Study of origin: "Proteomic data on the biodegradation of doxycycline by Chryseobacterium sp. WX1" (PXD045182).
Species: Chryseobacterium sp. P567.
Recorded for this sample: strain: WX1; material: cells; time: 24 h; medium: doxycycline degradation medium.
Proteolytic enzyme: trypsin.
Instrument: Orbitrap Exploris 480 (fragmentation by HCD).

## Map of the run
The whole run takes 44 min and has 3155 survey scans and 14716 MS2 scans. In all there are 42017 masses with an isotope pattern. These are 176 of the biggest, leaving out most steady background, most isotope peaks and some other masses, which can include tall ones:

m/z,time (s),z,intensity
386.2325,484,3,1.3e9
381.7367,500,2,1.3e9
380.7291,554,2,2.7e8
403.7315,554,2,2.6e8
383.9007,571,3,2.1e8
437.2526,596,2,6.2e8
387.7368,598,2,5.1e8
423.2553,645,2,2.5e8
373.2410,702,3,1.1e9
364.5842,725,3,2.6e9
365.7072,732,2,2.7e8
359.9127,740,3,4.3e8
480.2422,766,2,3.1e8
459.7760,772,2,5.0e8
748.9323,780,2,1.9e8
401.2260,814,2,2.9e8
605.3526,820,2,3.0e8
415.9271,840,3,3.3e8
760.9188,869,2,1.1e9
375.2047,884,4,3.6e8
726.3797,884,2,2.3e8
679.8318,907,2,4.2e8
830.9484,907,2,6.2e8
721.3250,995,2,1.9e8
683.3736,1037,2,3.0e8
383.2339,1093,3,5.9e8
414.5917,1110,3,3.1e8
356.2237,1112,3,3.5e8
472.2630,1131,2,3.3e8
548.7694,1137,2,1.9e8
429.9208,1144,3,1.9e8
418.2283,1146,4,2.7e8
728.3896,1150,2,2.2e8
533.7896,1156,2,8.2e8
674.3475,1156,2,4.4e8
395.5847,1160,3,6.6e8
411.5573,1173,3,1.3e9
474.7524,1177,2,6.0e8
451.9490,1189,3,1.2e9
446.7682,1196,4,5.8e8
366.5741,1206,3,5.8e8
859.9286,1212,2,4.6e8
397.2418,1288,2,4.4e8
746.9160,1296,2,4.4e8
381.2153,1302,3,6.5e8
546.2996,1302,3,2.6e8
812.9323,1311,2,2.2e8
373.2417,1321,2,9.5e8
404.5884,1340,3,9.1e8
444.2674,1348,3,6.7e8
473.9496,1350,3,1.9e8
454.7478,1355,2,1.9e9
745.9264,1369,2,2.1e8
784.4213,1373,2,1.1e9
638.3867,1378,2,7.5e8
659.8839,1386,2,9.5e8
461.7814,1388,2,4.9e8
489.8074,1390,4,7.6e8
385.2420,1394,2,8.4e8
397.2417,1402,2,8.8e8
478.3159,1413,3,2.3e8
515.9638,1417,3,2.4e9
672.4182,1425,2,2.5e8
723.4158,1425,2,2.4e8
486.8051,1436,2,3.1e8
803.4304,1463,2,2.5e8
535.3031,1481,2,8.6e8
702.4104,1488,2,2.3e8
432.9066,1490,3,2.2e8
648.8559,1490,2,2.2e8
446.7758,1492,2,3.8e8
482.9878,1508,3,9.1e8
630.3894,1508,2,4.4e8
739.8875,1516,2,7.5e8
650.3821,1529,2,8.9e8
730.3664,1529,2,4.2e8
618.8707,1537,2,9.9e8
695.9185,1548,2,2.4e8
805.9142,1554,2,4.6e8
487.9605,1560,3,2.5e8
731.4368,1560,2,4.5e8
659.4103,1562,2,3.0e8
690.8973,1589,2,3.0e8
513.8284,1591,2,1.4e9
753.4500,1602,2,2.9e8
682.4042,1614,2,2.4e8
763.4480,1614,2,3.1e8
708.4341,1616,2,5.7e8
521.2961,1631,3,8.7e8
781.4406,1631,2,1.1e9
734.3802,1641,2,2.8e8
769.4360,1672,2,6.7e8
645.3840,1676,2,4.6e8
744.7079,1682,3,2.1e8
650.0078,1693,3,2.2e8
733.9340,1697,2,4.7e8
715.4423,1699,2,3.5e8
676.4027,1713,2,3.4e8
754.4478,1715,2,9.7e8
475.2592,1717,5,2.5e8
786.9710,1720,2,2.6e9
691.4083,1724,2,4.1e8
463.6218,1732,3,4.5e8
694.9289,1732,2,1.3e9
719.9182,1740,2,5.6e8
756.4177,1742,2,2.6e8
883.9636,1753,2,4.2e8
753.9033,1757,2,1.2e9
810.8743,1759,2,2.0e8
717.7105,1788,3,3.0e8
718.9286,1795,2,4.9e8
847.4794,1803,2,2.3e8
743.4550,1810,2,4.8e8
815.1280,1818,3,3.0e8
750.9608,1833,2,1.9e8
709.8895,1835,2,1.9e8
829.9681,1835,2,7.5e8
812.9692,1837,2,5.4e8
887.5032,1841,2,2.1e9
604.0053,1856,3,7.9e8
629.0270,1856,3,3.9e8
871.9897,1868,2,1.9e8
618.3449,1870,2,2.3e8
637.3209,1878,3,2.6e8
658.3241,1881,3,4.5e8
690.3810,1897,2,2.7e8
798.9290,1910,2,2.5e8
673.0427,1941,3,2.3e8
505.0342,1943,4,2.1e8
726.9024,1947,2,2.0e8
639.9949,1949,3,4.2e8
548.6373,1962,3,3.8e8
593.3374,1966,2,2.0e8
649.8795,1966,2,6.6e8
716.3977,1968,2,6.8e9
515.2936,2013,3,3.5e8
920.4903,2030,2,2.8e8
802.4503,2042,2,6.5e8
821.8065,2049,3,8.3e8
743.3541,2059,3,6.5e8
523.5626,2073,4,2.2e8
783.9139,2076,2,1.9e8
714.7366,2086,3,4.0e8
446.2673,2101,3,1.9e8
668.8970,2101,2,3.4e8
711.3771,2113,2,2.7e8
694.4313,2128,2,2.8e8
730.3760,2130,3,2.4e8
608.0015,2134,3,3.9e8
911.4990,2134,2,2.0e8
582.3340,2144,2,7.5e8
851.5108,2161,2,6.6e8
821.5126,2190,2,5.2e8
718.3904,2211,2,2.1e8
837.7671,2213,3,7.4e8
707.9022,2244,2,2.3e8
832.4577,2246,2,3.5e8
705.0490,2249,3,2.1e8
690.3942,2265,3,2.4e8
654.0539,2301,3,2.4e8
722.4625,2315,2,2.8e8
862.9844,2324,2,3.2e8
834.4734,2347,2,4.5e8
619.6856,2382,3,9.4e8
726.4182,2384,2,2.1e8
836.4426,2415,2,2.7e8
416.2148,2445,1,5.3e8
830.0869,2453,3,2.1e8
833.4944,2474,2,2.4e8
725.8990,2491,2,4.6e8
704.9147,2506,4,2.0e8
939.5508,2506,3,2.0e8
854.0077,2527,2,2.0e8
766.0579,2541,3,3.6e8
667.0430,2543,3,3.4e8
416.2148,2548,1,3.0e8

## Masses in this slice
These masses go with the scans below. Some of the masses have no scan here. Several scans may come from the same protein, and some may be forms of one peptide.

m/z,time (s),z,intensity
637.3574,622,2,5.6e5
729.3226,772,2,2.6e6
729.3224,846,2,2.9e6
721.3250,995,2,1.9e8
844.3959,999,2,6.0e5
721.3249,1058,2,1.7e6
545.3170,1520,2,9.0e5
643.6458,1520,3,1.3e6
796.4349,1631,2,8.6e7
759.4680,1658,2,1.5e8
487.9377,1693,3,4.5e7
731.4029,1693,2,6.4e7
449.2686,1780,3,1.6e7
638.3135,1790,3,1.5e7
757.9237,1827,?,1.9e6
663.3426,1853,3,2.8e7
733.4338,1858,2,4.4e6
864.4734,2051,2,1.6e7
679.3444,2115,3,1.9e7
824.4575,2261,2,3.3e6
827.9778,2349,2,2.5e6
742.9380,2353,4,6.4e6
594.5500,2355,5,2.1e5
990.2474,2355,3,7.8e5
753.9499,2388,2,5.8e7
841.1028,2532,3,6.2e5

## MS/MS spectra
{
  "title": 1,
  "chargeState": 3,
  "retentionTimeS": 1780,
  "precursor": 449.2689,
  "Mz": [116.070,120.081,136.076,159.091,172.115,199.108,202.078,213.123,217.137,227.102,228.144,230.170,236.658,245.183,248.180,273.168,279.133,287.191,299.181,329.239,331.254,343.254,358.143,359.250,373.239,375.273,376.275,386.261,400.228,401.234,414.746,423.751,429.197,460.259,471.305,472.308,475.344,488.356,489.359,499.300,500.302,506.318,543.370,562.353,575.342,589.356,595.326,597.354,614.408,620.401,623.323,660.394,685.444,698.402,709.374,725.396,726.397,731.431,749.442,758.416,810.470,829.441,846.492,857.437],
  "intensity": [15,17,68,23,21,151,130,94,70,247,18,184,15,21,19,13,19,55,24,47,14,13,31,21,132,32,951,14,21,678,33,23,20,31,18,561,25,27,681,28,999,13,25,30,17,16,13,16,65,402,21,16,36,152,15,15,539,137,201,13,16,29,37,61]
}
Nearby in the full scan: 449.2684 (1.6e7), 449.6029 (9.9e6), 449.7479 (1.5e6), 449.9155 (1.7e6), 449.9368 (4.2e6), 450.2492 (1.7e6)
Fragment annotation:
| m/z | ion |
|---|---|
| 376.275 | y1 +K[+229.1629] |
| 489.359 | y2 +L |
| 245.183 | y2^2 |
| 620.401 | y3 +M |
| 749.442 | y4 +E |
| 846.492 | y5 +P |
| 423.751 | y5^2 |
| 287.191 | b1 +[+229.1629]-G |
| 401.234 | b2 +N |
| 500.302 | b3 +V |
| 597.354 | b4 +P |
| 726.397 | b5 +E |
| 857.437 | b6 +M |
| 359.250 | y1-NH3 |
| 731.431 | y4-H2O |
| 414.746 | y5-H2O^2 |
| 709.374 | b5-NH3 |
| 373.239 | a2 |
| 472.308 | a3 |
| 698.402 | a5 |
| 829.441 | a6 |
| 199.108 | int. PE-CO |
| 227.102 | int. PE |
| 358.143 | int. PEM |
| 230.170 | whole tag |
Sequence: [+229.1629]-GNVPEMLK[+229.1629]
ID confidence: almost certain
From: ATP-dependent Clp protease ATP-binding subunit (EU348_11715, A0A411DN71, Chryseobacterium indologenes)

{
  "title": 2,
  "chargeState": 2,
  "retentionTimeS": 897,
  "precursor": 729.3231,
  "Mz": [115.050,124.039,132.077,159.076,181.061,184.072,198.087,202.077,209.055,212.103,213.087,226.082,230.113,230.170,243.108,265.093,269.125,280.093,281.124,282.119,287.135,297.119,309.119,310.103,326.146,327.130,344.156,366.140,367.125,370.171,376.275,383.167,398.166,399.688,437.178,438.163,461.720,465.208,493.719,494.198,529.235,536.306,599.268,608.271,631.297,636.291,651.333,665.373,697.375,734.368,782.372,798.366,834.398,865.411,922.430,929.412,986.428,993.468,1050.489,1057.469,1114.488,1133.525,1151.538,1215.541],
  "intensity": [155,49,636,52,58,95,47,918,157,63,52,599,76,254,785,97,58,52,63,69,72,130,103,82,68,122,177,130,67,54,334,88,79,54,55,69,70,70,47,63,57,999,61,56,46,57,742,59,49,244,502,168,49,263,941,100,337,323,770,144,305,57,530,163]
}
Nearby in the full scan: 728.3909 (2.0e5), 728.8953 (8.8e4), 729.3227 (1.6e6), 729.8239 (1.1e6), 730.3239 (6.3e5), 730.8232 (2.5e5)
Fragment annotation:
| m/z | ion |
|---|---|
| 376.275 | y1 +K[+229.1629] |
| 536.306 | y2 +C[+57.0215] |
| 651.333 | y3 +D |
| 798.366 | y4 +M[+15.9949] |
| 929.412 | y5 +M |
| 465.208 | y5^2 |
| 986.428 | y6 +G |
| 493.719 | y6^2 |
| 1057.469 | y7 +A |
| 1114.488 | y8 +G |
| 1215.541 | y9 +T |
| 608.271 | y9^2 |
| 243.108 | b2 +NQ |
| 344.156 | b3 +T |
| 529.235 | b6 +GAG |
| 734.368 | y4-CH4SO |
| 865.411 | y5-CH4SO |
| 922.430 | y6-CH4SO |
| 461.720 | y6-CH4SO^2 |
| 993.468 | y7-CH4SO |
| 1050.489 | y8-CH4SO |
| 1151.538 | y9-CH4SO |
| 599.268 | y9-H2O^2 |
| 226.082 | b2-NH3 |
| 326.146 | b3-H2O |
| 327.130 | b3-NH3 |
| 383.167 | b4-H2O |
| 159.076 | int. TG |
| 212.103 | int. QT-H2O |
| 230.113 | int. QT |
| 269.125 | int. QTG-H2O |
| 287.135 | int. QTG |
| 230.170 | whole tag |
Sequence: NQTGAGMM[+15.9949]DC[+57.0215]K[+229.1629]
ID confidence: more likely than not
Other contenders: NQTGAGM[+15.9949]MDC[+57.0215]K[+229.1629] [less likely]
The fragments leave the site open.
From: Elongation factor Ts (tsf, A0A1Z3W582, Chryseobacterium indologenes)

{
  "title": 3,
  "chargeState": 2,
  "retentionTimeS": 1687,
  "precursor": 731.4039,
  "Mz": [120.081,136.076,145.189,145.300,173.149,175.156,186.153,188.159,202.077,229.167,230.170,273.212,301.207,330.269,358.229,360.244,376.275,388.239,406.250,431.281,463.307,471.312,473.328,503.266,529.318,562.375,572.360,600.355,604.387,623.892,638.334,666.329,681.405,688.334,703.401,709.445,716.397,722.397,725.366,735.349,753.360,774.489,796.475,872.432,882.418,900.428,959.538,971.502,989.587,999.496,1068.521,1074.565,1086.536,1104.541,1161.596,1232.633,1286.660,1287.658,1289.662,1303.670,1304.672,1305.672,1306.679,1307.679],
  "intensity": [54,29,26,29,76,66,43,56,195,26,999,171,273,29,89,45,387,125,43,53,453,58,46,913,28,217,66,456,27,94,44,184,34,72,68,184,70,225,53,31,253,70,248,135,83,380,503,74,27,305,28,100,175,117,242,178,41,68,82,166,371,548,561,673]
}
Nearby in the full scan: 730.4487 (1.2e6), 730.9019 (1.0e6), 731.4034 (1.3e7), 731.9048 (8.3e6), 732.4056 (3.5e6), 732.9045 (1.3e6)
Fragment annotation:
| m/z | ion |
|---|---|
| 376.275 | y1 +K[+229.1629] |
| 463.307 | y2 +S |
| 562.375 | y3 +V |
| 709.445 | y4 +F |
| 796.475 | y5 +S |
| 959.538 | y6 +Y |
| 1074.565 | y7 +D |
| 1161.596 | y8 +S |
| 301.207 | b1 +[+229.1629]-A |
| 388.239 | b2 +S |
| 503.266 | b3 +D |
| 666.329 | b4 +Y |
| 753.360 | b5 +S |
| 900.428 | b6 +F |
| 999.496 | b7 +V |
| 1086.536 | b8 +S |
| 735.349 | b5-H2O |
| 882.418 | b6-H2O |
| 1068.521 | b8-H2O |
| 273.212 | a1 |
| 360.244 | a2 |
| 638.334 | a4 |
| 725.366 | a5 |
| 872.432 | a6 |
| 971.502 | a7 |
| 722.397 | precursor-H2O^2 |
| 120.081 | immonium F |
| 136.076 | immonium Y |
| 230.170 | whole tag |
Sequence: [+229.1629]-ASDYSFVSK[+229.1629]
ID confidence: almost certain
From: Uncharacterized protein (EU348_04485, A0A411DJB3, Chryseobacterium indologenes)

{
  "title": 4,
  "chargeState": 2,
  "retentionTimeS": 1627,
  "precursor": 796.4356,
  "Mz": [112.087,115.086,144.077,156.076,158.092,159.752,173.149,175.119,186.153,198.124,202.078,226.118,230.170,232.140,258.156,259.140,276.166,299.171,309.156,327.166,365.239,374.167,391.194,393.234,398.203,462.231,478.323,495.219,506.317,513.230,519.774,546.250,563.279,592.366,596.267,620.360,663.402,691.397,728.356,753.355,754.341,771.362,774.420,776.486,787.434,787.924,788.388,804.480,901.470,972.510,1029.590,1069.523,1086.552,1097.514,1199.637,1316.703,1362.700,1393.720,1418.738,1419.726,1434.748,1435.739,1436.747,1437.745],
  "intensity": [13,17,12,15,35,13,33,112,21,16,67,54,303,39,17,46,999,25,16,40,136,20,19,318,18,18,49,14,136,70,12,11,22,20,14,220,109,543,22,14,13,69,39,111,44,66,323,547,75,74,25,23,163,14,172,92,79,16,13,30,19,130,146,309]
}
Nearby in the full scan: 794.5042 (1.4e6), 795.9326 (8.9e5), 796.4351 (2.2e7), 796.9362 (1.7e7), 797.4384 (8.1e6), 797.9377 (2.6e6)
Fragment annotation:
| m/z | ion |
|---|---|
| 175.119 | y1 +R |
| 276.166 | y2 +T |
| 391.194 | y3 +D |
| 462.231 | y4 +A |
| 563.279 | y5 +T |
| 788.388 | y7 +PQ |
| 901.470 | y8 +I |
| 972.510 | y9 +A |
| 1086.552 | y10 +N |
| 1199.637 | y11 +I |
| 393.234 | b1 +[+229.1629]-Y |
| 506.317 | b2 +I |
| 620.360 | b3 +N |
| 691.397 | b4 +A |
| 804.480 | b5 +I |
| 1029.590 | b7 +PQ |
| 1316.703 | b10 +TAD |
| 158.092 | y1-NH3 |
| 258.156 | y2-H2O |
| 259.140 | y2-NH3 |
| 374.167 | y3-NH3 |
| 546.250 | y5-NH3 |
| 771.362 | y7-NH3 |
| 1069.523 | y10-NH3 |
| 365.239 | a1 |
| 478.323 | a2 |
| 592.366 | a3 |
| 663.402 | a4 |
| 776.486 | a5 |
| 787.434 | precursor-H2O^2 |
| 787.924 | precursor-NH3^2 |
| 198.124 | int. PQ-CO |
| 226.118 | int. PQ |
| 299.171 | int. INA |
| 309.156 | int. PQT-H2O |
| 327.166 | int. PQT |
| 398.203 | int. PQTA |
| 513.230 | int. PQTAD |
| 112.087 | immonium R-NH3 |
| 230.170 | whole tag |
Sequence: [+229.1629]-YINAIPQTADTR
ID confidence: almost certain
From: Linear amide C-N hydrolase (EG352_09900, A0A5R9PIZ6, Chryseobacterium indologenes)

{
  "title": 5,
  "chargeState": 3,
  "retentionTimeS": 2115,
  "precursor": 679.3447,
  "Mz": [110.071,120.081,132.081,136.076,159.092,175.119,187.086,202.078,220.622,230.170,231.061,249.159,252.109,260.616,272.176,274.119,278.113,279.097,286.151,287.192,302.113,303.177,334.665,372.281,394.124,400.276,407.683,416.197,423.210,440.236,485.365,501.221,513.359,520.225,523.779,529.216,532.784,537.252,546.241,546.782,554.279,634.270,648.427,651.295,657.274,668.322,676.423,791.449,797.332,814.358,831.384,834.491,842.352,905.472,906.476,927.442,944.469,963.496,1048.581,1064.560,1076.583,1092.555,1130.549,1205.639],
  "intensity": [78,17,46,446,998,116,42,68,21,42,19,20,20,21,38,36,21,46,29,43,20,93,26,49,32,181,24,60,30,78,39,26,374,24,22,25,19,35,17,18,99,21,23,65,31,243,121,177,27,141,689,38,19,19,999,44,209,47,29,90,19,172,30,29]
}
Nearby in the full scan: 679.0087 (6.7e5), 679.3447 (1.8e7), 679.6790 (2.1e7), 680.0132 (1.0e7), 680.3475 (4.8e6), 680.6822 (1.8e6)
Fragment annotation:
| m/z | ion |
|---|---|
| 175.119 | y1 +R |
| 303.177 | y2 +Q |
| 440.236 | y3 +H |
| 220.622 | y3^2 |
| 554.279 | y4 +N |
| 668.322 | y5 +N |
| 334.665 | y5^2 |
| 831.384 | y6 +Y |
| 416.197 | y6^2 |
| 944.469 | y7 +I |
| 1130.549 | y8 +W |
| 287.192 | b1 +[+229.1629]-G |
| 400.276 | b2 +L |
| 513.359 | b3 +L |
| 676.423 | b4 +Y |
| 791.449 | b5 +D |
| 906.476 | b6 +D |
| 1092.555 | b7 +W |
| 1205.639 | b8 +I |
| 286.151 | y2-NH3 |
| 423.210 | y3-NH3 |
| 537.252 | y4-NH3 |
| 651.295 | y5-NH3 |
| 814.358 | y6-NH3 |
| 407.683 | y6-NH3^2 |
| 927.442 | y7-NH3 |
| 372.281 | a2 |
| 485.365 | a3 |
| 648.427 | a4 |
| 1064.560 | a7 |
| 231.061 | int. DD |
| 252.109 | int. NH |
| 274.119 | int. DW-CO |
| 278.113 | int. YN |
| 279.097 | int. YD |
| 302.113 | int. DW |
| 394.124 | int. YDD |
| 529.216 | int. YNNH |
| 110.071 | immonium H |
| 136.076 | immonium Y |
| 159.092 | immonium W |
| 230.170 | whole tag |
Sequence: [+229.1629]-GLLYDDWIYNNHQR
ID confidence: almost certain
From: Tricorn protease homolog (EU348_13715, A0A411DP80, Chryseobacterium indologenes)

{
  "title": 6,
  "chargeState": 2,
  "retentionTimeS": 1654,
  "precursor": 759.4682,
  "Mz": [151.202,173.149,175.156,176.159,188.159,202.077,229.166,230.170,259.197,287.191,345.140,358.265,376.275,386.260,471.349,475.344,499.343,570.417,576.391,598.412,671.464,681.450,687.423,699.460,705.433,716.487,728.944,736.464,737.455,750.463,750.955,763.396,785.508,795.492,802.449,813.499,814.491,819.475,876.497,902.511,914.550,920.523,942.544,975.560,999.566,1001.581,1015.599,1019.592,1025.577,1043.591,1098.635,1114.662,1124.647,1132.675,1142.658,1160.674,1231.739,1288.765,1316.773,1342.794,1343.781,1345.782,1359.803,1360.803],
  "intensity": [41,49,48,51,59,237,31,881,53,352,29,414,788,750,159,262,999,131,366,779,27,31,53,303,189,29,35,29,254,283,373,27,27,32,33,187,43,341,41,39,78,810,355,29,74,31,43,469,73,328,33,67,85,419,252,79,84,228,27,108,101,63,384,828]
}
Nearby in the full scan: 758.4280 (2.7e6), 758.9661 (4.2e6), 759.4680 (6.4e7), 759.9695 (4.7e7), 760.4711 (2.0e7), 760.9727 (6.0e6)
Fragment annotation:
| m/z | ion |
|---|---|
| 376.275 | y1 +K[+229.1629] |
| 475.344 | y2 +V |
| 576.391 | y3 +T |
| 705.433 | y4 +E |
| 819.475 | y5 +N |
| 920.523 | y6 +T |
| 1019.592 | y7 +V |
| 1132.675 | y8 +L |
| 1231.739 | y9 +V |
| 287.191 | b1 +[+229.1629]-G |
| 386.260 | b2 +V |
| 499.343 | b3 +L |
| 598.412 | b4 +V |
| 699.460 | b5 +T |
| 813.499 | b6 +N |
| 942.544 | b7 +E |
| 1043.591 | b8 +T |
| 1142.658 | b9 +V |
| 687.423 | y4-H2O |
| 802.449 | y5-NH3 |
| 902.511 | y6-H2O |
| 1001.581 | y7-H2O |
| 1114.662 | y8-H2O |
| 681.450 | b5-H2O |
| 795.492 | b6-H2O |
| 1025.577 | b8-H2O |
| 1124.647 | b9-H2O |
| 259.197 | a1 |
| 358.265 | a2 |
| 471.349 | a3 |
| 570.417 | a4 |
| 671.464 | a5 |
| 785.508 | a6 |
| 914.550 | a7 |
| 1015.599 | a8 |
| 750.463 | precursor-H2O^2 |
| 750.955 | precursor-NH3^2 |
| 345.140 | int. TNE |
| 230.170 | whole tag |
Sequence: [+229.1629]-GVLVTNETVK[+229.1629]
ID confidence: almost certain
From: ATP-dependent Clp protease ATP-binding subunit (EU348_11715, A0A411DN71, Chryseobacterium indologenes)

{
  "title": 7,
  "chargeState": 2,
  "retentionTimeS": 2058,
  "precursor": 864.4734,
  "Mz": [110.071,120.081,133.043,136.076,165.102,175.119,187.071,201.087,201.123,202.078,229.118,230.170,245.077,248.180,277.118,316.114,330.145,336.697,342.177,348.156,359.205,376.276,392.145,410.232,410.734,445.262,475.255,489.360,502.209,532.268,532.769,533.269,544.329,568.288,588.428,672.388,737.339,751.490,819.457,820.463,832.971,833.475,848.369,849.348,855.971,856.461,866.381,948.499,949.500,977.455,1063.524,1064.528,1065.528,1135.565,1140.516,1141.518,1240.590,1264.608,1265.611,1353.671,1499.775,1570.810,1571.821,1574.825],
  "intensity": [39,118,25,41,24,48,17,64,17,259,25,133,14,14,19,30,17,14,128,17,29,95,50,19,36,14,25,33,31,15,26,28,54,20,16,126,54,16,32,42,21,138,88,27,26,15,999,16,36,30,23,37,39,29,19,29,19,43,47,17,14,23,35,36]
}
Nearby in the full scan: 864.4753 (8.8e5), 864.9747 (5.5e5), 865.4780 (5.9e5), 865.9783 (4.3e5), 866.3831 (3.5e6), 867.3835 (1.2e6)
Fragment annotation:
| m/z | ion |
|---|---|
| 376.276 | y1 +K[+229.1629] |
| 489.360 | y2 +L |
| 588.428 | y3 +V |
| 751.490 | y4 +Y |
| 977.455 | b8 |
| 1140.516 | b9 +Y |
| 133.043 | immonium C(cam) |
| 136.076 | immonium Y |
| 230.170 | whole tag |
Sequence: [+229.1629]-SGGC[+57.0215]SGLEYVLK[+229.1629]
ID confidence: highly likely
From: Iron-sulfur cluster assembly accessory protein (EG352_15670, A0A1Z3W6M3, Chryseobacterium indologenes)

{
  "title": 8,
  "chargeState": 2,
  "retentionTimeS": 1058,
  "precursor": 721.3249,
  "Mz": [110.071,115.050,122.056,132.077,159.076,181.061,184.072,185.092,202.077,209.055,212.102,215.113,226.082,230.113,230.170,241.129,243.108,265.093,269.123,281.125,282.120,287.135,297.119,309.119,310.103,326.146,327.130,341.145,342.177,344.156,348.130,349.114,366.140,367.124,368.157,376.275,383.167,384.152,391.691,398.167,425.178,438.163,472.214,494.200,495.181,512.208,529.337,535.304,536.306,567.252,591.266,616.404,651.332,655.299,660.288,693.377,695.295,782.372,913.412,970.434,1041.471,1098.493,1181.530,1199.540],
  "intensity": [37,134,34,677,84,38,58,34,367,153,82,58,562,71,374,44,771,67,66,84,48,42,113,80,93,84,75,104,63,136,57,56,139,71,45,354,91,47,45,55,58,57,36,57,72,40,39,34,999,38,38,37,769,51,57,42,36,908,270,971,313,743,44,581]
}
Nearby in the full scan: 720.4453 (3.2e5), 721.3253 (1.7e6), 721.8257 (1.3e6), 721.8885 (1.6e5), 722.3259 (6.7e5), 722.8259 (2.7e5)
Fragment annotation:
| m/z | ion |
|---|---|
| 376.275 | y1 +K[+229.1629] |
| 536.306 | y2 +C[+57.0215] |
| 651.332 | y3 +D |
| 782.372 | y4 +M |
| 913.412 | y5 +M |
| 970.434 | y6 +G |
| 1041.471 | y7 +A |
| 1098.493 | y8 +G |
| 1199.540 | y9 +T |
| 243.108 | b2 +NQ |
| 344.156 | b3 +T |
| 472.214 | b5 +GA |
| 1181.530 | y9-H2O |
| 591.266 | y9-H2O^2 |
| 655.299 | y10-H2O^2 |
| 226.082 | b2-NH3 |
| 326.146 | b3-H2O |
| 327.130 | b3-NH3 |
| 383.167 | b4-H2O |
| 384.152 | b4-NH3 |
| 512.208 | b6-NH3 |
| 215.113 | a2 |
| 159.076 | int. TG |
| 212.102 | int. QT-H2O |
| 230.113 | int. QT |
| 269.123 | int. QTG-H2O |
| 287.135 | int. QTG |
| 230.170 | whole tag |
Sequence: NQTGAGMMDC[+57.0215]K[+229.1629]
ID confidence: almost certain
From: Elongation factor Ts (tsf, A0A1Z3W582, Chryseobacterium indologenes)

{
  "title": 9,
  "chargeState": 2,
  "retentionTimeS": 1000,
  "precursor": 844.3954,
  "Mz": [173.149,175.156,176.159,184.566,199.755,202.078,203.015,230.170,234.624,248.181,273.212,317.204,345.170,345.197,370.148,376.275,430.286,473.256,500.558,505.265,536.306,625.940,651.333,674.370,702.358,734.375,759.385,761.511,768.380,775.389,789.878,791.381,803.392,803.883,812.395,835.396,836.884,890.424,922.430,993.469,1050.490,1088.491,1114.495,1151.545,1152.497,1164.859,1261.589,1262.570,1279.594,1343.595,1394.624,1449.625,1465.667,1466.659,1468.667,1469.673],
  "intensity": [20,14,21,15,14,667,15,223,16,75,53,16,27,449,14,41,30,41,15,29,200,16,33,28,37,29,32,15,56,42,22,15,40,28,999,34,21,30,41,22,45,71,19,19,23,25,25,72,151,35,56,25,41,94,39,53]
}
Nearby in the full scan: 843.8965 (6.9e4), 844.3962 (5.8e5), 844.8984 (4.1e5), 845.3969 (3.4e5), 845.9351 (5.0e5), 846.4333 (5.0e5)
Relative to scan 8, this peptide measures about 246.14 Da heavier. Shared peaks include scan 8's y1, y2 and y3.
Fragment annotation:
| m/z | ion |
|---|---|
| 376.275 | y1 +K[+229.1629] |
| 536.306 | y2 +C[+57.0215] |
| 651.333 | y3 +D |
| 1114.495 | y8 |
| 1343.595 | y10 +QT |
| 345.197 | b1 +[+229.1629]-N[+0.9840] |
| 473.256 | b2 +Q |
| 702.358 | b5 +TGA |
| 759.385 | b6 +G |
| 890.424 | b7 +M |
| 734.375 | y4-CH4SO |
| 922.430 | y6-CH4SO |
| 993.469 | y7-CH4SO |
| 1050.490 | y8-CH4SO |
| 1151.545 | y9-CH4SO |
| 1279.594 | y10-CH4SO |
| 1088.491 | b9-CH4SO |
| 317.204 | a1 |
| 674.370 | a5 |
| 812.395 | precursor-CH4SO^2 |
| 835.396 | precursor-H2O^2 |
| 230.170 | whole tag |
Sequence: [+229.1629]-N[+0.9840]QTGAGMM[+15.9949]DC[+57.0215]K[+229.1629]
ID confidence: highly likely
From: Elongation factor Ts (tsf, A0A1Z3W582, Chryseobacterium indologenes)

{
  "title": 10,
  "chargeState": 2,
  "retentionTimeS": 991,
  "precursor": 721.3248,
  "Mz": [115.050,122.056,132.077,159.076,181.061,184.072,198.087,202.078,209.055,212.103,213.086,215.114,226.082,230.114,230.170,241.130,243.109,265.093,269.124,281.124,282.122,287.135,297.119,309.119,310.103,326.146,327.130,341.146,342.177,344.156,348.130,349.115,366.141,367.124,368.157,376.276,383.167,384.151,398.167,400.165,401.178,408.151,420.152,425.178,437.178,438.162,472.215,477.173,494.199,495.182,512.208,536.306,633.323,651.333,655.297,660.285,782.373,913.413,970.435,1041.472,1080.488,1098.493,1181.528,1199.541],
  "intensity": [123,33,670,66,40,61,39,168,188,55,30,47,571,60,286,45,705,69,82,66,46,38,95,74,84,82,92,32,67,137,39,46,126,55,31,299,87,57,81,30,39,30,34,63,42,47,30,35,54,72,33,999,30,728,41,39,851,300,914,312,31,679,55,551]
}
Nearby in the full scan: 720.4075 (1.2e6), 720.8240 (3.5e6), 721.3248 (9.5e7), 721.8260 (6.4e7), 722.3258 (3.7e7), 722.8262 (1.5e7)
Same precursor as scan 8. The peaks in common include scan 8's y2, y3, y4, y5, y6, y7, y8 and y9.
Fragment annotation:
| m/z | ion |
|---|---|
| 376.276 | y1 +K[+229.1629] |
| 536.306 | y2 +C[+57.0215] |
| 651.333 | y3 +D |
| 782.373 | y4 +M |
| 913.413 | y5 +M |
| 970.435 | y6 +G |
| 1041.472 | y7 +A |
| 1098.493 | y8 +G |
| 1199.541 | y9 +T |
| 243.109 | b2 +NQ |
| 344.156 | b3 +T |
| 401.178 | b4 +G |
| 472.215 | b5 +A |
| 633.323 | y3-H2O |
| 1080.488 | y8-H2O |
| 1181.528 | y9-H2O |
| 655.297 | y10-H2O^2 |
| 226.082 | b2-NH3 |
| 326.146 | b3-H2O |
| 327.130 | b3-NH3 |
| 383.167 | b4-H2O |
| 384.151 | b4-NH3 |
| 512.208 | b6-NH3 |
| 215.114 | a2 |
| 159.076 | int. TG |
| 212.103 | int. QT-H2O |
| 230.114 | int. QT |
| 269.124 | int. QTG-H2O |
| 287.135 | int. QTG |
| 230.170 | whole tag |
Sequence: NQTGAGMMDC[+57.0215]K[+229.1629]
ID confidence: almost certain
From: Elongation factor Ts (tsf, A0A1Z3W582, Chryseobacterium indologenes)

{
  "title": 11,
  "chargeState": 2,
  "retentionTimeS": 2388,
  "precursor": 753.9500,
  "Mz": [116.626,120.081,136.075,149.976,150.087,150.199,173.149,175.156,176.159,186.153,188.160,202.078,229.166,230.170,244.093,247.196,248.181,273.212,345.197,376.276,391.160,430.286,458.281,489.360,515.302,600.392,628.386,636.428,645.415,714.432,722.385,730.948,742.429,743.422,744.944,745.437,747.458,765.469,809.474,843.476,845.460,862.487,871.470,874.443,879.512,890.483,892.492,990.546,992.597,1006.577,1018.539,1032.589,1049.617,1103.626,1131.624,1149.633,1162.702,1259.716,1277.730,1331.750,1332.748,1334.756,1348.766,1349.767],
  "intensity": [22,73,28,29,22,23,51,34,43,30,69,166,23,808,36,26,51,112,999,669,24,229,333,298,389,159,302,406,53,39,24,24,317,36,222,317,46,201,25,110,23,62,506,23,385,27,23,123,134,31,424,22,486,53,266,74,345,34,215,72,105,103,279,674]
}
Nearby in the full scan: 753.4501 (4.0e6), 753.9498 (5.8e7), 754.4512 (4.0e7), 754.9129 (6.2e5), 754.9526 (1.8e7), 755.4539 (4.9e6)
Fragment annotation:
| m/z | ion |
|---|---|
| 376.276 | y1 +K[+229.1629] |
| 489.360 | y2 +L |
| 636.428 | y3 +F |
| 765.469 | y4 +E |
| 879.512 | y5 +N |
| 992.597 | y6 +L |
| 1049.617 | y7 +G |
| 1162.702 | y8 +I |
| 345.197 | b1 +[+229.1629]-D |
| 458.281 | b2 +I |
| 515.302 | b3 +G |
| 628.386 | b4 +L |
| 742.429 | b5 +N |
| 871.470 | b6 +E |
| 1018.539 | b7 +F |
| 1131.624 | b8 +L |
| 747.458 | y4-H2O |
| 862.487 | y5-NH3 |
| 1032.589 | y7-NH3 |
| 430.286 | a2 |
| 600.392 | a4 |
| 714.432 | a5 |
| 843.476 | a6 |
| 990.546 | a7 |
| 1103.626 | a8 |
| 744.944 | precursor-H2O^2 |
| 745.437 | precursor-NH3^2 |
| 244.093 | int. NE |
| 391.160 | int. NEF |
| 120.081 | immonium F |
| 230.170 | whole tag |
Sequence: [+229.1629]-DIGLNEFLK[+229.1629]
ID confidence: almost certain
From: ATP-dependent Clp protease ATP-binding subunit (EU348_11715, A0A411DN71, Chryseobacterium indologenes)

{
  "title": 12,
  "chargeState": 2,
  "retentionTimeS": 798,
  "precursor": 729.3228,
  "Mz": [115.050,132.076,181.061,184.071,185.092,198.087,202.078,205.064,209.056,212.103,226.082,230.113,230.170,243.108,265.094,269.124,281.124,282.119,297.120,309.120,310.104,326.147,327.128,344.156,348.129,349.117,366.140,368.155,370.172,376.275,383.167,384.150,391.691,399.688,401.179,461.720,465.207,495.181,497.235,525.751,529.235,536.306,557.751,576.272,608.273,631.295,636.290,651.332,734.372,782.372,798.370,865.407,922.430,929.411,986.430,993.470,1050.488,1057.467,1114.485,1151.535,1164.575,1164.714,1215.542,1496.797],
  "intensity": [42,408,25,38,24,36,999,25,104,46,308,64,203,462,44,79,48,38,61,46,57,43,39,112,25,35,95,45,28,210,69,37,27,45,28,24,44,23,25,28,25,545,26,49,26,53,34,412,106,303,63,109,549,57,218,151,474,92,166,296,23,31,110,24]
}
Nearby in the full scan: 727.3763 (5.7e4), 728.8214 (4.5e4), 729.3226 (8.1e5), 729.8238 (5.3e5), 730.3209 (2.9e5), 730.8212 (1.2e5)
Compared with scan 8, the neutral mass is about 16.00 Da heavier. Shared peaks include that scan's b2, b3, y1, y2, y3 and y4. Shifted by that mass: scan 8's y5 to 929.411, y6 to 986.430, y7 to 1057.467, y8 to 1114.485, y9 to 1215.542.
Fragment annotation:
| m/z | ion |
|---|---|
| 376.275 | y1 +K[+229.1629] |
| 536.306 | y2 +C[+57.0215] |
| 651.332 | y3 +D |
| 782.372 | y4 +M |
| 929.411 | y5 +M[+15.9949] |
| 465.207 | y5^2 |
| 986.430 | y6 +G |
| 1057.467 | y7 +A |
| 1114.485 | y8 +G |
| 557.751 | y8^2 |
| 1215.542 | y9 +T |
| 608.273 | y9^2 |
| 243.108 | b2 +NQ |
| 344.156 | b3 +T |
| 401.179 | b4 +G |
| 529.235 | b6 +AG |
| 865.407 | y5-CH4SO |
| 922.430 | y6-CH4SO |
| 993.470 | y7-CH4SO |
| 1050.488 | y8-CH4SO |
| 525.751 | y8-CH4SO^2 |
| 1151.535 | y9-CH4SO |
| 576.272 | y9-CH4SO^2 |
| 226.082 | b2-NH3 |
| 326.147 | b3-H2O |
| 327.128 | b3-NH3 |
| 383.167 | b4-H2O |
| 384.150 | b4-NH3 |
| 205.064 | int. GM[+15.9949] |
| 212.103 | int. QT-H2O |
| 230.113 | int. QT |
| 230.170 | whole tag |
Sequence: NQTGAGM[+15.9949]MDC[+57.0215]K[+229.1629]
ID confidence: about even
Other contenders: NQTGAGMM[+15.9949]DC[+57.0215]K[+229.1629] [about even]
The fragments leave the site open.
From: Elongation factor Ts (tsf, A0A1Z3W582, Chryseobacterium indologenes)

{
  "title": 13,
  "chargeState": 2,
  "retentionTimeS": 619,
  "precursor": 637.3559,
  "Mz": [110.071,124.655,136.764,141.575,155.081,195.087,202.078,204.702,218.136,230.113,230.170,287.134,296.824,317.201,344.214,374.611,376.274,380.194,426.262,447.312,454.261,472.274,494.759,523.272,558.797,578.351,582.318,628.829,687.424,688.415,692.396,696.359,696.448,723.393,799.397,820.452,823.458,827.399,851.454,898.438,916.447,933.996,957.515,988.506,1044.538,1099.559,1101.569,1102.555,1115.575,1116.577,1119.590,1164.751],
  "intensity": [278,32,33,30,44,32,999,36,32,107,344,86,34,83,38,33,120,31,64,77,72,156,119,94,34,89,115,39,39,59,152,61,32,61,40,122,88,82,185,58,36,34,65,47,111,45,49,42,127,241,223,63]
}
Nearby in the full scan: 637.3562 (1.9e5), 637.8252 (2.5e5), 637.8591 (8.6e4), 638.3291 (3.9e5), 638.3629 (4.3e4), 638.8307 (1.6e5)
Fragment annotation:
| m/z | ion |
|---|---|
| 376.274 | y1 +K[+229.1629] |
| 447.312 | y2 +A |
| 578.351 | y3 +M |
| 692.396 | y4 +N |
| 820.452 | y5 +Q |
| 957.515 | y6 +H |
| 317.201 | b1 +[+229.1629]-S |
| 454.261 | b2 +H |
| 582.318 | b3 +Q |
| 696.359 | b4 +N |
| 827.399 | b5 +M |
| 898.438 | b6 +A |
| 426.262 | a2 |
| 110.071 | immonium H |
| 230.170 | whole tag |
Sequence: [+229.1629]-SHQNMAK[+229.1629]
ID confidence: almost certain
From: Acetyl-CoA C-acetyltransferase (EU348_17870, A0A411DRD9, Chryseobacterium indologenes)

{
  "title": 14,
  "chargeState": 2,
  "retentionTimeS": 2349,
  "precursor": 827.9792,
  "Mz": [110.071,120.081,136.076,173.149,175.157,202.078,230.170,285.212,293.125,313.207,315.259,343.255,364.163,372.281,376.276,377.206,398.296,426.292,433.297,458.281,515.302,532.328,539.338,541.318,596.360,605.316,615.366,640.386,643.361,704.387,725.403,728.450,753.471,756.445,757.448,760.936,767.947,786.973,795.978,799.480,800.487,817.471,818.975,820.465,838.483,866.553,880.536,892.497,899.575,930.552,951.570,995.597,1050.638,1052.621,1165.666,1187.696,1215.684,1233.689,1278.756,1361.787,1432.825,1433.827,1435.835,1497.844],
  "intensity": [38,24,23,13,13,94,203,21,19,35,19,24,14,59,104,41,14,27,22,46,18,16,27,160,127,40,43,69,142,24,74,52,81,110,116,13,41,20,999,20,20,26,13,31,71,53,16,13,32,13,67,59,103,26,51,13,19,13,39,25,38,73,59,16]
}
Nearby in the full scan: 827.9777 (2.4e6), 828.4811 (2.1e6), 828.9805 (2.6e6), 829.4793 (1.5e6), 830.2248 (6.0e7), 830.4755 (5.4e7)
Fragment annotation:
| m/z | ion |
|---|---|
| 376.276 | y1 +K[+229.1629] |
| 539.338 | y2 +Y |
| 596.360 | y3 +G |
| 725.403 | y4 +E |
| 838.483 | y5 +L |
| 951.570 | y6 +L |
| 1050.638 | y7 +V |
| 1165.666 | y8 +D |
| 1278.756 | y9 +I |
| 377.206 | b1 +[+229.1629]-M[+15.9949] |
| 605.316 | b3 +ID |
| 704.387 | b4 +V |
| 817.471 | b5 +L |
| 930.552 | b6 +L |
| 426.292 | b2-CH4SO |
| 541.318 | b3-CH4SO |
| 640.386 | b4-CH4SO |
| 753.471 | b5-CH4SO |
| 866.553 | b6-CH4SO |
| 995.597 | b7-CH4SO |
| 1052.621 | b8-CH4SO |
| 1215.684 | b9-CH4SO |
| 795.978 | precursor-CH4SO^2 |
| 818.975 | precursor-H2O^2 |
| 136.076 | immonium Y |
| 230.170 | whole tag |
Sequence: [+229.1629]-M[+15.9949]IDVLLEGYK[+229.1629]
ID confidence: almost certain
From: ATP-dependent Clp protease ATP-binding subunit (EU348_11715, A0A411DN71, Chryseobacterium indologenes)

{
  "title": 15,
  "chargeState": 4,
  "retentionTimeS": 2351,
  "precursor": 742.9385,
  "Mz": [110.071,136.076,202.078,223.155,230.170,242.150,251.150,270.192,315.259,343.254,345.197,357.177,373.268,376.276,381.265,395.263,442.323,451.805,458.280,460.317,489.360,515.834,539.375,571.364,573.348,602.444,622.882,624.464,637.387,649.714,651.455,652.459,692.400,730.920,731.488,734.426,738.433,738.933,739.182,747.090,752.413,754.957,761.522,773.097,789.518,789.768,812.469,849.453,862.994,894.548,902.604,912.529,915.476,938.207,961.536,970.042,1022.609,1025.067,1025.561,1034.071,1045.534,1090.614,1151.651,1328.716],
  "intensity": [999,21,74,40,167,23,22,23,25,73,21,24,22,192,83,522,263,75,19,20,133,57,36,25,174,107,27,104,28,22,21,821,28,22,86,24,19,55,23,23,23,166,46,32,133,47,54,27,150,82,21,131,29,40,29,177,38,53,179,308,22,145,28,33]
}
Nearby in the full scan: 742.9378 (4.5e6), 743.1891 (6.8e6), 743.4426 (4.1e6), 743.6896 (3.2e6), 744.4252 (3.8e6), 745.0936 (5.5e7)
Fragment annotation:
| m/z | ion |
|---|---|
| 376.276 | y1 +K[+229.1629] |
| 489.360 | y2 +L |
| 602.444 | y3 +L |
| 731.488 | y4 +E |
| 894.548 | y5 +Y |
| 1022.609 | y6 +Q |
| 1151.651 | y7 +E |
| 754.957 | y8^2 +K[+229.1629] |
| 812.469 | y9^2 +D |
| 862.994 | y10^2 +T |
| 912.529 | y11^2 +V |
| 970.042 | y12^2 +D |
| 1034.071 | y13^2 +Q |
| 1090.614 | y14^2 +I |
| 773.097 | y15^3 +H |
| 343.254 | b1 +[+229.1629]-L |
| 442.323 | b2 +V |
| 539.375 | b3 +P |
| 652.459 | b4 +L |
| 789.518 | b5 +H |
| 395.263 | b5^2 |
| 902.604 | b6 +I |
| 451.805 | b6^2 |
| 515.834 | b7^2 +Q |
| 573.348 | b8^2 +D |
| 622.882 | b9^2 +V |
| 730.920 | b11^2 +TD |
| 649.714 | b13^3 +K[+229.1629]E |
| 692.400 | b14^3 +Q |
| 789.768 | b16^3 +YE |
| 961.536 | y12-NH3^2 |
| 1025.067 | y13-H2O^2 |
| 1025.561 | y13-NH3^2 |
| 315.259 | a1 |
| 624.464 | a4 |
| 761.522 | a5 |
| 738.433 | precursor-H2O^4 |
| 223.155 | int. LH-CO |
| 242.150 | int. IQ |
| 251.150 | int. LH |
| 357.177 | int. IQD |
| 110.071 | immonium H |
| 136.076 | immonium Y |
| 230.170 | whole tag |
Sequence: [+229.1629]-LVPLHIQDVTDK[+229.1629]EQYELLK[+229.1629]
ID confidence: almost certain
From: RNA-binding S4 domain-containing protein (EG352_19700, A0A1Z3W8D4, Chryseobacterium indologenes)

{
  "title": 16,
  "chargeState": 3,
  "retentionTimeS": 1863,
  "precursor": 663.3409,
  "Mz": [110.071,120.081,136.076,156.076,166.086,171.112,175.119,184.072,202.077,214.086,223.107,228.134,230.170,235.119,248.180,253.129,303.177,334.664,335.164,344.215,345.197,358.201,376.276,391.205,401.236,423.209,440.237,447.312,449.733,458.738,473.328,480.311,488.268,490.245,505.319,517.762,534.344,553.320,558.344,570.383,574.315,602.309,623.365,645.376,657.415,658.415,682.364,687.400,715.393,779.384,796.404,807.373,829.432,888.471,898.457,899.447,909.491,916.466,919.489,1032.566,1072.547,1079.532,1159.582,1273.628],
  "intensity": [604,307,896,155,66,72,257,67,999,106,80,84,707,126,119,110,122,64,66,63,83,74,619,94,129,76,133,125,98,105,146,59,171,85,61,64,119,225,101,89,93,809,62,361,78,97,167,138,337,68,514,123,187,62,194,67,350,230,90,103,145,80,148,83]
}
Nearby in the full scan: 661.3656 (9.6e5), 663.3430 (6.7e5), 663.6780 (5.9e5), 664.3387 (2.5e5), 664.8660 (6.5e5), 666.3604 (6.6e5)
Fragment annotation:
| m/z | ion |
|---|---|
| 175.119 | y1 +R |
| 303.177 | y2 +Q |
| 440.237 | y3 +H |
| 553.320 | y4 +L |
| 682.364 | y5 +E |
| 796.404 | y6 +N |
| 909.491 | y7 +L |
| 1072.547 | y8 +Y |
| 1159.582 | y9 +S |
| 1273.628 | y10 +N |
| 401.236 | b2 +[+229.1629]-GN |
| 488.268 | b3 +S |
| 602.309 | b4 +N |
| 715.393 | b5 +L |
| 829.432 | b6 +N |
| 916.466 | b7 +S |
| 1079.532 | b8 +Y |
| 423.209 | y3-NH3 |
| 779.384 | y6-NH3 |
| 898.457 | b7-H2O |
| 899.447 | b7-NH3 |
| 574.315 | a4 |
| 687.400 | a5 |
| 888.471 | a7 |
| 228.134 | int. NL |
| 110.071 | immonium H |
| 136.076 | immonium Y |
| 230.170 | whole tag |
Sequence: [+229.1629]-GNSNLNSYLNELHQR
ID confidence: almost certain
From: YjgP/YjgQ family permease (EU348_17720, A0A411DRB7, Chryseobacterium indologenes)

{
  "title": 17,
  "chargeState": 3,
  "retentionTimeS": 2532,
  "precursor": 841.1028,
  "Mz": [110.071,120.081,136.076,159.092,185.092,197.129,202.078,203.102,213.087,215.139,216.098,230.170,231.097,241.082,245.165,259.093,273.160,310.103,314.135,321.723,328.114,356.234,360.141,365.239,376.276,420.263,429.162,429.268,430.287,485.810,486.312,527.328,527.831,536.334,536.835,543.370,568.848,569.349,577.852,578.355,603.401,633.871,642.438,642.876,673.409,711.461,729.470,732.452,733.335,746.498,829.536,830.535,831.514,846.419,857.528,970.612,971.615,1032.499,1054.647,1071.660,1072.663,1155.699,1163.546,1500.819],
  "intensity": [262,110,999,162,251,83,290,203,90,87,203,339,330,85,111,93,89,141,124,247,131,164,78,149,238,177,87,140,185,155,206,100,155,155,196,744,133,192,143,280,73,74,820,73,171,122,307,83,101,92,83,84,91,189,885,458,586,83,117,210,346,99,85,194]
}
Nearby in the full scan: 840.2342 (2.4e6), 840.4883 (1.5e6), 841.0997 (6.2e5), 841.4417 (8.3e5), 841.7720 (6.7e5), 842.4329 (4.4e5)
Fragment annotation:
| m/z | ion |
|---|---|
| 376.276 | y1 +K[+229.1629] |
| 603.401 | y3 +IN |
| 732.452 | y4 +E |
| 831.514 | y5 +V |
| 733.335 | b5 |
| 846.419 | b6 +I |
| 1032.499 | b7 +W |
| 1163.546 | b8 +M |
| 110.071 | immonium H |
| 136.076 | immonium Y |
| 159.092 | immonium W |
| 230.170 | whole tag |
Sequence: [+229.1629]-GGEEMIWMYHNLVEINK[+229.1629]
ID confidence: almost certain
From: histidine kinase (EU348_08015, A0A411DLB2, Chryseobacterium indologenes)

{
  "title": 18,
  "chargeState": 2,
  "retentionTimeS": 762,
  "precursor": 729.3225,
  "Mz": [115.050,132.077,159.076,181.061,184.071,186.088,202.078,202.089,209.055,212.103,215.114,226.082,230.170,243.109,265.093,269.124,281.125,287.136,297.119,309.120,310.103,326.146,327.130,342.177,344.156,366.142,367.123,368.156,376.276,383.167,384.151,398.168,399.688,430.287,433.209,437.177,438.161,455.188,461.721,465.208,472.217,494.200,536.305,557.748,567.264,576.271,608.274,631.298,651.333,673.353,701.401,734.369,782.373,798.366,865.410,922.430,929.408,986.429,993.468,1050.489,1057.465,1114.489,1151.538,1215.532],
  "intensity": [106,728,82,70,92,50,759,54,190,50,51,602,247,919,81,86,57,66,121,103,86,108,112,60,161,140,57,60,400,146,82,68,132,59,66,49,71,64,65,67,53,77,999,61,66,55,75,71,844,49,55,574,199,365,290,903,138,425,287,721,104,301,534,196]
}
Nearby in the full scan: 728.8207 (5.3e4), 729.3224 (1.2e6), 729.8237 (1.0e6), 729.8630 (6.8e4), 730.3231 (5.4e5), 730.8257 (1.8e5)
Compared with scan 8, this peptide measures about 16.00 Da heavier. The peaks in common include that scan's b2, b3, b5, y1, y2 and y3. Shifted by that mass: that scan's y4 to 798.366, y5 to 929.408, y6 to 986.429, y7 to 1057.465, y8 to 1114.489.
Fragment annotation:
| m/z | ion |
|---|---|
| 376.276 | y1 +K[+229.1629] |
| 536.305 | y2 +C[+57.0215] |
| 651.333 | y3 +D |
| 798.366 | y4 +M[+15.9949] |
| 929.408 | y5 +M |
| 465.208 | y5^2 |
| 986.429 | y6 +G |
| 1057.465 | y7 +A |
| 1114.489 | y8 +G |
| 557.748 | y8^2 |
| 1215.532 | y9 +T |
| 608.274 | y9^2 |
| 243.109 | b2 +NQ |
| 344.156 | b3 +T |
| 472.217 | b5 +GA |
| 734.369 | y4-CH4SO |
| 865.410 | y5-CH4SO |
| 433.209 | y5-CH4SO^2 |
| 922.430 | y6-CH4SO |
| 993.468 | y7-CH4SO |
| 1050.489 | y8-CH4SO |
| 1151.538 | y9-CH4SO |
| 576.271 | y9-CH4SO^2 |
| 226.082 | b2-NH3 |
| 326.146 | b3-H2O |
| 327.130 | b3-NH3 |
| 383.167 | b4-H2O |
| 384.151 | b4-NH3 |
| 455.188 | b5-NH3 |
| 215.114 | a2 |
| 159.076 | int. TG |
| 186.088 | int. GAG |
| 269.124 | int. QTG-H2O |
| 287.136 | int. QTG |
| 230.170 | whole tag |
Sequence: NQTGAGMM[+15.9949]DC[+57.0215]K[+229.1629]
ID confidence: more likely than not
Other contenders: NQTGAGM[+15.9949]MDC[+57.0215]K[+229.1629] [less likely]
The fragments leave the site open.
From: Elongation factor Ts (tsf, A0A1Z3W582, Chryseobacterium indologenes)

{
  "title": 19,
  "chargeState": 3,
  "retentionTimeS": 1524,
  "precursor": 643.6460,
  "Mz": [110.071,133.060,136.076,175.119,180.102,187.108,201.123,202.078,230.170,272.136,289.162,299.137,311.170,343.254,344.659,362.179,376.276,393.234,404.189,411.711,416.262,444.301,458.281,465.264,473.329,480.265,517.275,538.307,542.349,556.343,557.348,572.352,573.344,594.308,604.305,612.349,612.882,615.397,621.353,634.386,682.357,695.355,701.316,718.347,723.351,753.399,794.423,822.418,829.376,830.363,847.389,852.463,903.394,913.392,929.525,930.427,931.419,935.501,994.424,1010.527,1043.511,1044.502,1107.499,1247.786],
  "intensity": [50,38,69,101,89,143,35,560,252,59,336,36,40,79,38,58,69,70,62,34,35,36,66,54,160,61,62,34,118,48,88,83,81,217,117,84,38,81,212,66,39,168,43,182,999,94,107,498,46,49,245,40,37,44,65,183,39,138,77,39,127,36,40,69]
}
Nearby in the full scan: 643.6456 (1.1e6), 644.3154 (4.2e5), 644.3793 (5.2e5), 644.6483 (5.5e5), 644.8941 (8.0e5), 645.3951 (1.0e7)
Fragment annotation:
| m/z | ion |
|---|---|
| 175.119 | y1 +R |
| 289.162 | y2 +N |
| 404.189 | y3 +D |
| 517.275 | y4 +L |
| 604.305 | y5 +S |
| 718.347 | y6 +N |
| 847.389 | y7 +E |
| 994.424 | y8 +M[+15.9949] |
| 393.234 | b1 +[+229.1629]-Y |
| 480.265 | b2 +S |
| 594.308 | b3 +N |
| 723.351 | b4 +E |
| 822.418 | b5 +V |
| 935.501 | b6 +L |
| 272.136 | y2-NH3 |
| 701.316 | y6-NH3 |
| 829.376 | y7-H2O |
| 830.363 | y7-NH3 |
| 930.427 | y8-CH4SO |
| 1043.511 | y9-CH4SO |
| 695.355 | a4 |
| 794.423 | a5 |
| 201.123 | int. SL |
| 136.076 | immonium Y |
| 230.170 | whole tag |
Sequence: [+229.1629]-YSNEVLM[+15.9949]ENSLDNR
ID confidence: almost certain
From: ABC transporter permease (EG352_19070, A0AAD1DWY5, Chryseobacterium indologenes)

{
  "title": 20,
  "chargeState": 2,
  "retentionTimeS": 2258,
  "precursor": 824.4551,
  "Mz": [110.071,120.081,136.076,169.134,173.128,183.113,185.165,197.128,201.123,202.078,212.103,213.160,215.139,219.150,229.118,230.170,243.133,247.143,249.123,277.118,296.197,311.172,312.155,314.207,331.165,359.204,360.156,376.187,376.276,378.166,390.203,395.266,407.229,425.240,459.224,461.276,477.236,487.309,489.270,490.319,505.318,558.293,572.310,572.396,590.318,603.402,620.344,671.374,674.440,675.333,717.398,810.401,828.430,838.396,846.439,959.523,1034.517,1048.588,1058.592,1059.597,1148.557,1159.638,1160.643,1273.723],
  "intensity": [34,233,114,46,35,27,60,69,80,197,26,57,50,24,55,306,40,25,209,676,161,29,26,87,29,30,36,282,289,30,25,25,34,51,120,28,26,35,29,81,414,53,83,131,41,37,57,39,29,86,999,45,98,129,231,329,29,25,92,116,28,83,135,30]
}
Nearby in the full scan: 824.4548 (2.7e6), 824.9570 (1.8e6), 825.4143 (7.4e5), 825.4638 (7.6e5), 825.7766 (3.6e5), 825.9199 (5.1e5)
Fragment annotation:
| m/z | ion |
|---|---|
| 376.276 | y1 +K[+229.1629] |
| 505.318 | y2 +E |
| 620.344 | y3 +D |
| 717.398 | y4 +P |
| 846.439 | y5 +E |
| 959.523 | y6 +L |
| 1058.592 | y7 +V |
| 1159.638 | y8 +T |
| 277.118 | b2 +FE |
| 376.187 | b3 +V |
| 489.270 | b4 +L |
| 590.318 | b5 +T |
| 487.309 | y2-H2O |
| 828.430 | y5-H2O |
| 572.310 | b5-H2O |
| 671.374 | b6-H2O |
| 249.123 | a2 |
| 461.276 | a4 |
| 173.128 | int. TV-CO |
| 183.113 | int. TV-H2O |
| 185.165 | int. VL-CO |
| 197.128 | int. LT-H2O |
| 201.123 | int. TV |
| 213.160 | int. VL |
| 215.139 | int. LT |
| 229.118 | int. EV |
| 243.133 | int. LE |
| 296.197 | int. VLT-H2O |
| 314.207 | int. VLT |
| 120.081 | immonium F |
| 230.170 | whole tag |
| 1059.597 | y7 isotope |
Sequence: FEVLTVLEPDEK[+229.1629]
ID confidence: almost certain
From: ATP-dependent Clp protease ATP-binding subunit (EU348_11715, A0A411DN71, Chryseobacterium indologenes)

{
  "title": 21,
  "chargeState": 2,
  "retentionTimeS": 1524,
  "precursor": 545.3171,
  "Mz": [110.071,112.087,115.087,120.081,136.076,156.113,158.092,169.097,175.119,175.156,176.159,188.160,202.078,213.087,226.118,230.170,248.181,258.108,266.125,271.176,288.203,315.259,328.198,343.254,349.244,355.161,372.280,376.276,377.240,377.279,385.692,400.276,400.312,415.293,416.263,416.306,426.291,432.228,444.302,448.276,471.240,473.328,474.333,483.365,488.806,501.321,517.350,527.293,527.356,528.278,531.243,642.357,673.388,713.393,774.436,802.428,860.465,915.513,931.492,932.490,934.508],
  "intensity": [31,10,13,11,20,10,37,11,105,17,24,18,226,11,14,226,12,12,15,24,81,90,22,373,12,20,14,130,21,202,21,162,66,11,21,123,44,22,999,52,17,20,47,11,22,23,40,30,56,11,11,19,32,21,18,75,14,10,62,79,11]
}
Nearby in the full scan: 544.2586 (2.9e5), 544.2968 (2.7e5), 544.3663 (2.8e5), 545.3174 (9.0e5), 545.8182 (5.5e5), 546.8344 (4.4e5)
Fragment annotation: no ion series assigned
Sequence: none found

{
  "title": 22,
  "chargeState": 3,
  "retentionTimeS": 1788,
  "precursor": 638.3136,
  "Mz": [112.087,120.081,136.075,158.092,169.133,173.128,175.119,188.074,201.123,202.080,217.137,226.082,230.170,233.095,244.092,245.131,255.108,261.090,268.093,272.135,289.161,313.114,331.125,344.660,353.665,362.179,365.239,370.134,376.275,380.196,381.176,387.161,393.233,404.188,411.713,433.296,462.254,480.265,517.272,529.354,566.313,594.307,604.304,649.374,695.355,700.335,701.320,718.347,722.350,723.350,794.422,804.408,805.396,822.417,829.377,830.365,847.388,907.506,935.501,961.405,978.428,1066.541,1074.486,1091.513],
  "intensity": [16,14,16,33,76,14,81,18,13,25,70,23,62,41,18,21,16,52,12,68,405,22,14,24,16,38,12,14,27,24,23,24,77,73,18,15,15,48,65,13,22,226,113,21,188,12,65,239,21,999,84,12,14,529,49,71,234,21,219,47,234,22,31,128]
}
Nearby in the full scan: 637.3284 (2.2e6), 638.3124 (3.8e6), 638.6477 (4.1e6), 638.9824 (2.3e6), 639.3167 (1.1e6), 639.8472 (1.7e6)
Relative to scan 19, this peptide measures about 16.00 Da lighter. Recurring here: that scan's b6, y1, y2, y3, y4, y5, y6 and y7. Moved by the same mass: that scan's y8 to 978.428.
Fragment annotation:
| m/z | ion |
|---|---|
| 175.119 | y1 +R |
| 289.161 | y2 +N |
| 404.188 | y3 +D |
| 517.272 | y4 +L |
| 604.304 | y5 +S |
| 718.347 | y6 +N |
| 847.388 | y7 +E |
| 978.428 | y8 +M |
| 1091.513 | y9 +L |
| 393.233 | b1 +[+229.1629]-Y |
| 480.265 | b2 +S |
| 594.307 | b3 +N |
| 723.350 | b4 +E |
| 822.417 | b5 +V |
| 935.501 | b6 +L |
| 1066.541 | b7 +M |
| 158.092 | y1-NH3 |
| 272.135 | y2-NH3 |
| 387.161 | y3-NH3 |
| 700.335 | y6-H2O |
| 701.320 | y6-NH3 |
| 829.377 | y7-H2O |
| 830.365 | y7-NH3 |
| 961.405 | y8-NH3 |
| 1074.486 | y9-NH3 |
| 462.254 | b2-H2O |
| 804.408 | b5-H2O |
| 805.396 | b5-NH3 |
| 365.239 | a1 |
| 566.313 | a3 |
| 695.355 | a4 |
| 794.422 | a5 |
| 907.506 | a6 |
| 173.128 | int. SL-CO |
| 201.123 | int. SL |
| 202.080 | int. SN |
| 217.137 | int. LM-CO |
| 226.082 | int. NE-H2O |
| 233.095 | int. ME-CO |
| 244.092 | int. NE |
| 245.131 | int. LM |
| 261.090 | int. ME |
| 313.114 | int. SNE-H2O |
| 331.125 | int. SNE |
| 112.087 | immonium R-NH3 |
| 136.075 | immonium Y |
| 230.170 | whole tag |
Sequence: [+229.1629]-YSNEVLMENSLDNR
ID confidence: almost certain
From: ABC transporter permease (EG352_19070, A0AAD1DWY5, Chryseobacterium indologenes)

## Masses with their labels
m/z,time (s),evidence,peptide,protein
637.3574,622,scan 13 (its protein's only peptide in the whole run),[+229.1629]-SHQNMAK[+229.1629],Acetyl-CoA C-acetyltransferase (A0A411DRD9) (rests on one peptide)
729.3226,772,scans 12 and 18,NQTGAGMM[+15.9949]DC[+57.0215]K[+229.1629] (site uncertain),tsf
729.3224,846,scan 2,NQTGAGMM[+15.9949]DC[+57.0215]K[+229.1629] (site uncertain),tsf
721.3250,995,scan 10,NQTGAGMMDC[+57.0215]K[+229.1629],tsf
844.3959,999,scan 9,[+229.1629]-N[+0.9840]QTGAGMM[+15.9949]DC[+57.0215]K[+229.1629],tsf
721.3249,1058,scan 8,NQTGAGMMDC[+57.0215]K[+229.1629],tsf
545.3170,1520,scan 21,not assigned,-
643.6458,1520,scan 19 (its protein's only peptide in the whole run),[+229.1629]-YSNEVLM[+15.9949]ENSLDNR,ABC transporter permease (A0AAD1DWY5) (rests on one peptide)
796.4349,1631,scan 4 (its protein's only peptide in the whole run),[+229.1629]-YINAIPQTADTR,Linear amide C-N hydrolase (A0A5R9PIZ6) (rests on one peptide)
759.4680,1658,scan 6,[+229.1629]-GVLVTNETVK[+229.1629],ATP-dependent Clp protease ATP-binding subunit (A0A411DN71)
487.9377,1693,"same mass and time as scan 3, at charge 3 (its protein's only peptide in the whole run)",[+229.1629]-ASDYSFVSK[+229.1629],Uncharacterized protein (A0A411DJB3) (rests on one peptide)
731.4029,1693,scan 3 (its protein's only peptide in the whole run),[+229.1629]-ASDYSFVSK[+229.1629],Uncharacterized protein (A0A411DJB3) (rests on one peptide)
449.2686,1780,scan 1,[+229.1629]-GNVPEMLK[+229.1629],ATP-dependent Clp protease ATP-binding subunit (A0A411DN71)
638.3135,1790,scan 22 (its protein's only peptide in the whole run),[+229.1629]-YSNEVLMENSLDNR,ABC transporter permease (A0AAD1DWY5) (rests on one peptide)
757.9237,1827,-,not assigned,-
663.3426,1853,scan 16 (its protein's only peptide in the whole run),[+229.1629]-GNSNLNSYLNELHQR,YjgP/YjgQ family permease (A0A411DRB7) (rests on one peptide)
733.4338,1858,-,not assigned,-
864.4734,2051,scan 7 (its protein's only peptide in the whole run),[+229.1629]-SGGC[+57.0215]SGLEYVLK[+229.1629],Iron-sulfur cluster assembly accessory protein (A0A1Z3W6M3) (rests on one peptide)
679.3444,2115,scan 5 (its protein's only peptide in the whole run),[+229.1629]-GLLYDDWIYNNHQR,Tricorn protease homolog (A0A411DP80) (rests on one peptide)
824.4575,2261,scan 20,FEVLTVLEPDEK[+229.1629],ATP-dependent Clp protease ATP-binding subunit (A0A411DN71)
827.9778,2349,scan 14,[+229.1629]-M[+15.9949]IDVLLEGYK[+229.1629],ATP-dependent Clp protease ATP-binding subunit (A0A411DN71)
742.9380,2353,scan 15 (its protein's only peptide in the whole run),[+229.1629]-LVPLHIQDVTDK[+229.1629]EQYELLK[+229.1629],RNA-binding S4 domain-containing protein (A0A1Z3W8D4) (rests on one peptide)
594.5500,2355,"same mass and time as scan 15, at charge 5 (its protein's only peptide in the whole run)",[+229.1629]-LVPLHIQDVTDK[+229.1629]EQYELLK[+229.1629],RNA-binding S4 domain-containing protein (A0A1Z3W8D4) (rests on one peptide)
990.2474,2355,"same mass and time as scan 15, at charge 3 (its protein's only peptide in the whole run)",[+229.1629]-LVPLHIQDVTDK[+229.1629]EQYELLK[+229.1629],RNA-binding S4 domain-containing protein (A0A1Z3W8D4) (rests on one peptide)
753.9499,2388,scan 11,[+229.1629]-DIGLNEFLK[+229.1629],ATP-dependent Clp protease ATP-binding subunit (A0A411DN71)
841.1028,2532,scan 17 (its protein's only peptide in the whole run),[+229.1629]-GGEEMIWMYHNLVEINK[+229.1629],histidine kinase (A0A411DLB2) (rests on one peptide)

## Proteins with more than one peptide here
- Scans 1, 6, 11, 14 and 20: 5 peptides of ATP-dependent Clp protease ATP-binding subunit (EU348_11715, A0A411DN71, Chryseobacterium indologenes). These scans cover residues 2-11, 42-50, 238-245, 342-353 and 358-367 of its 832 residues.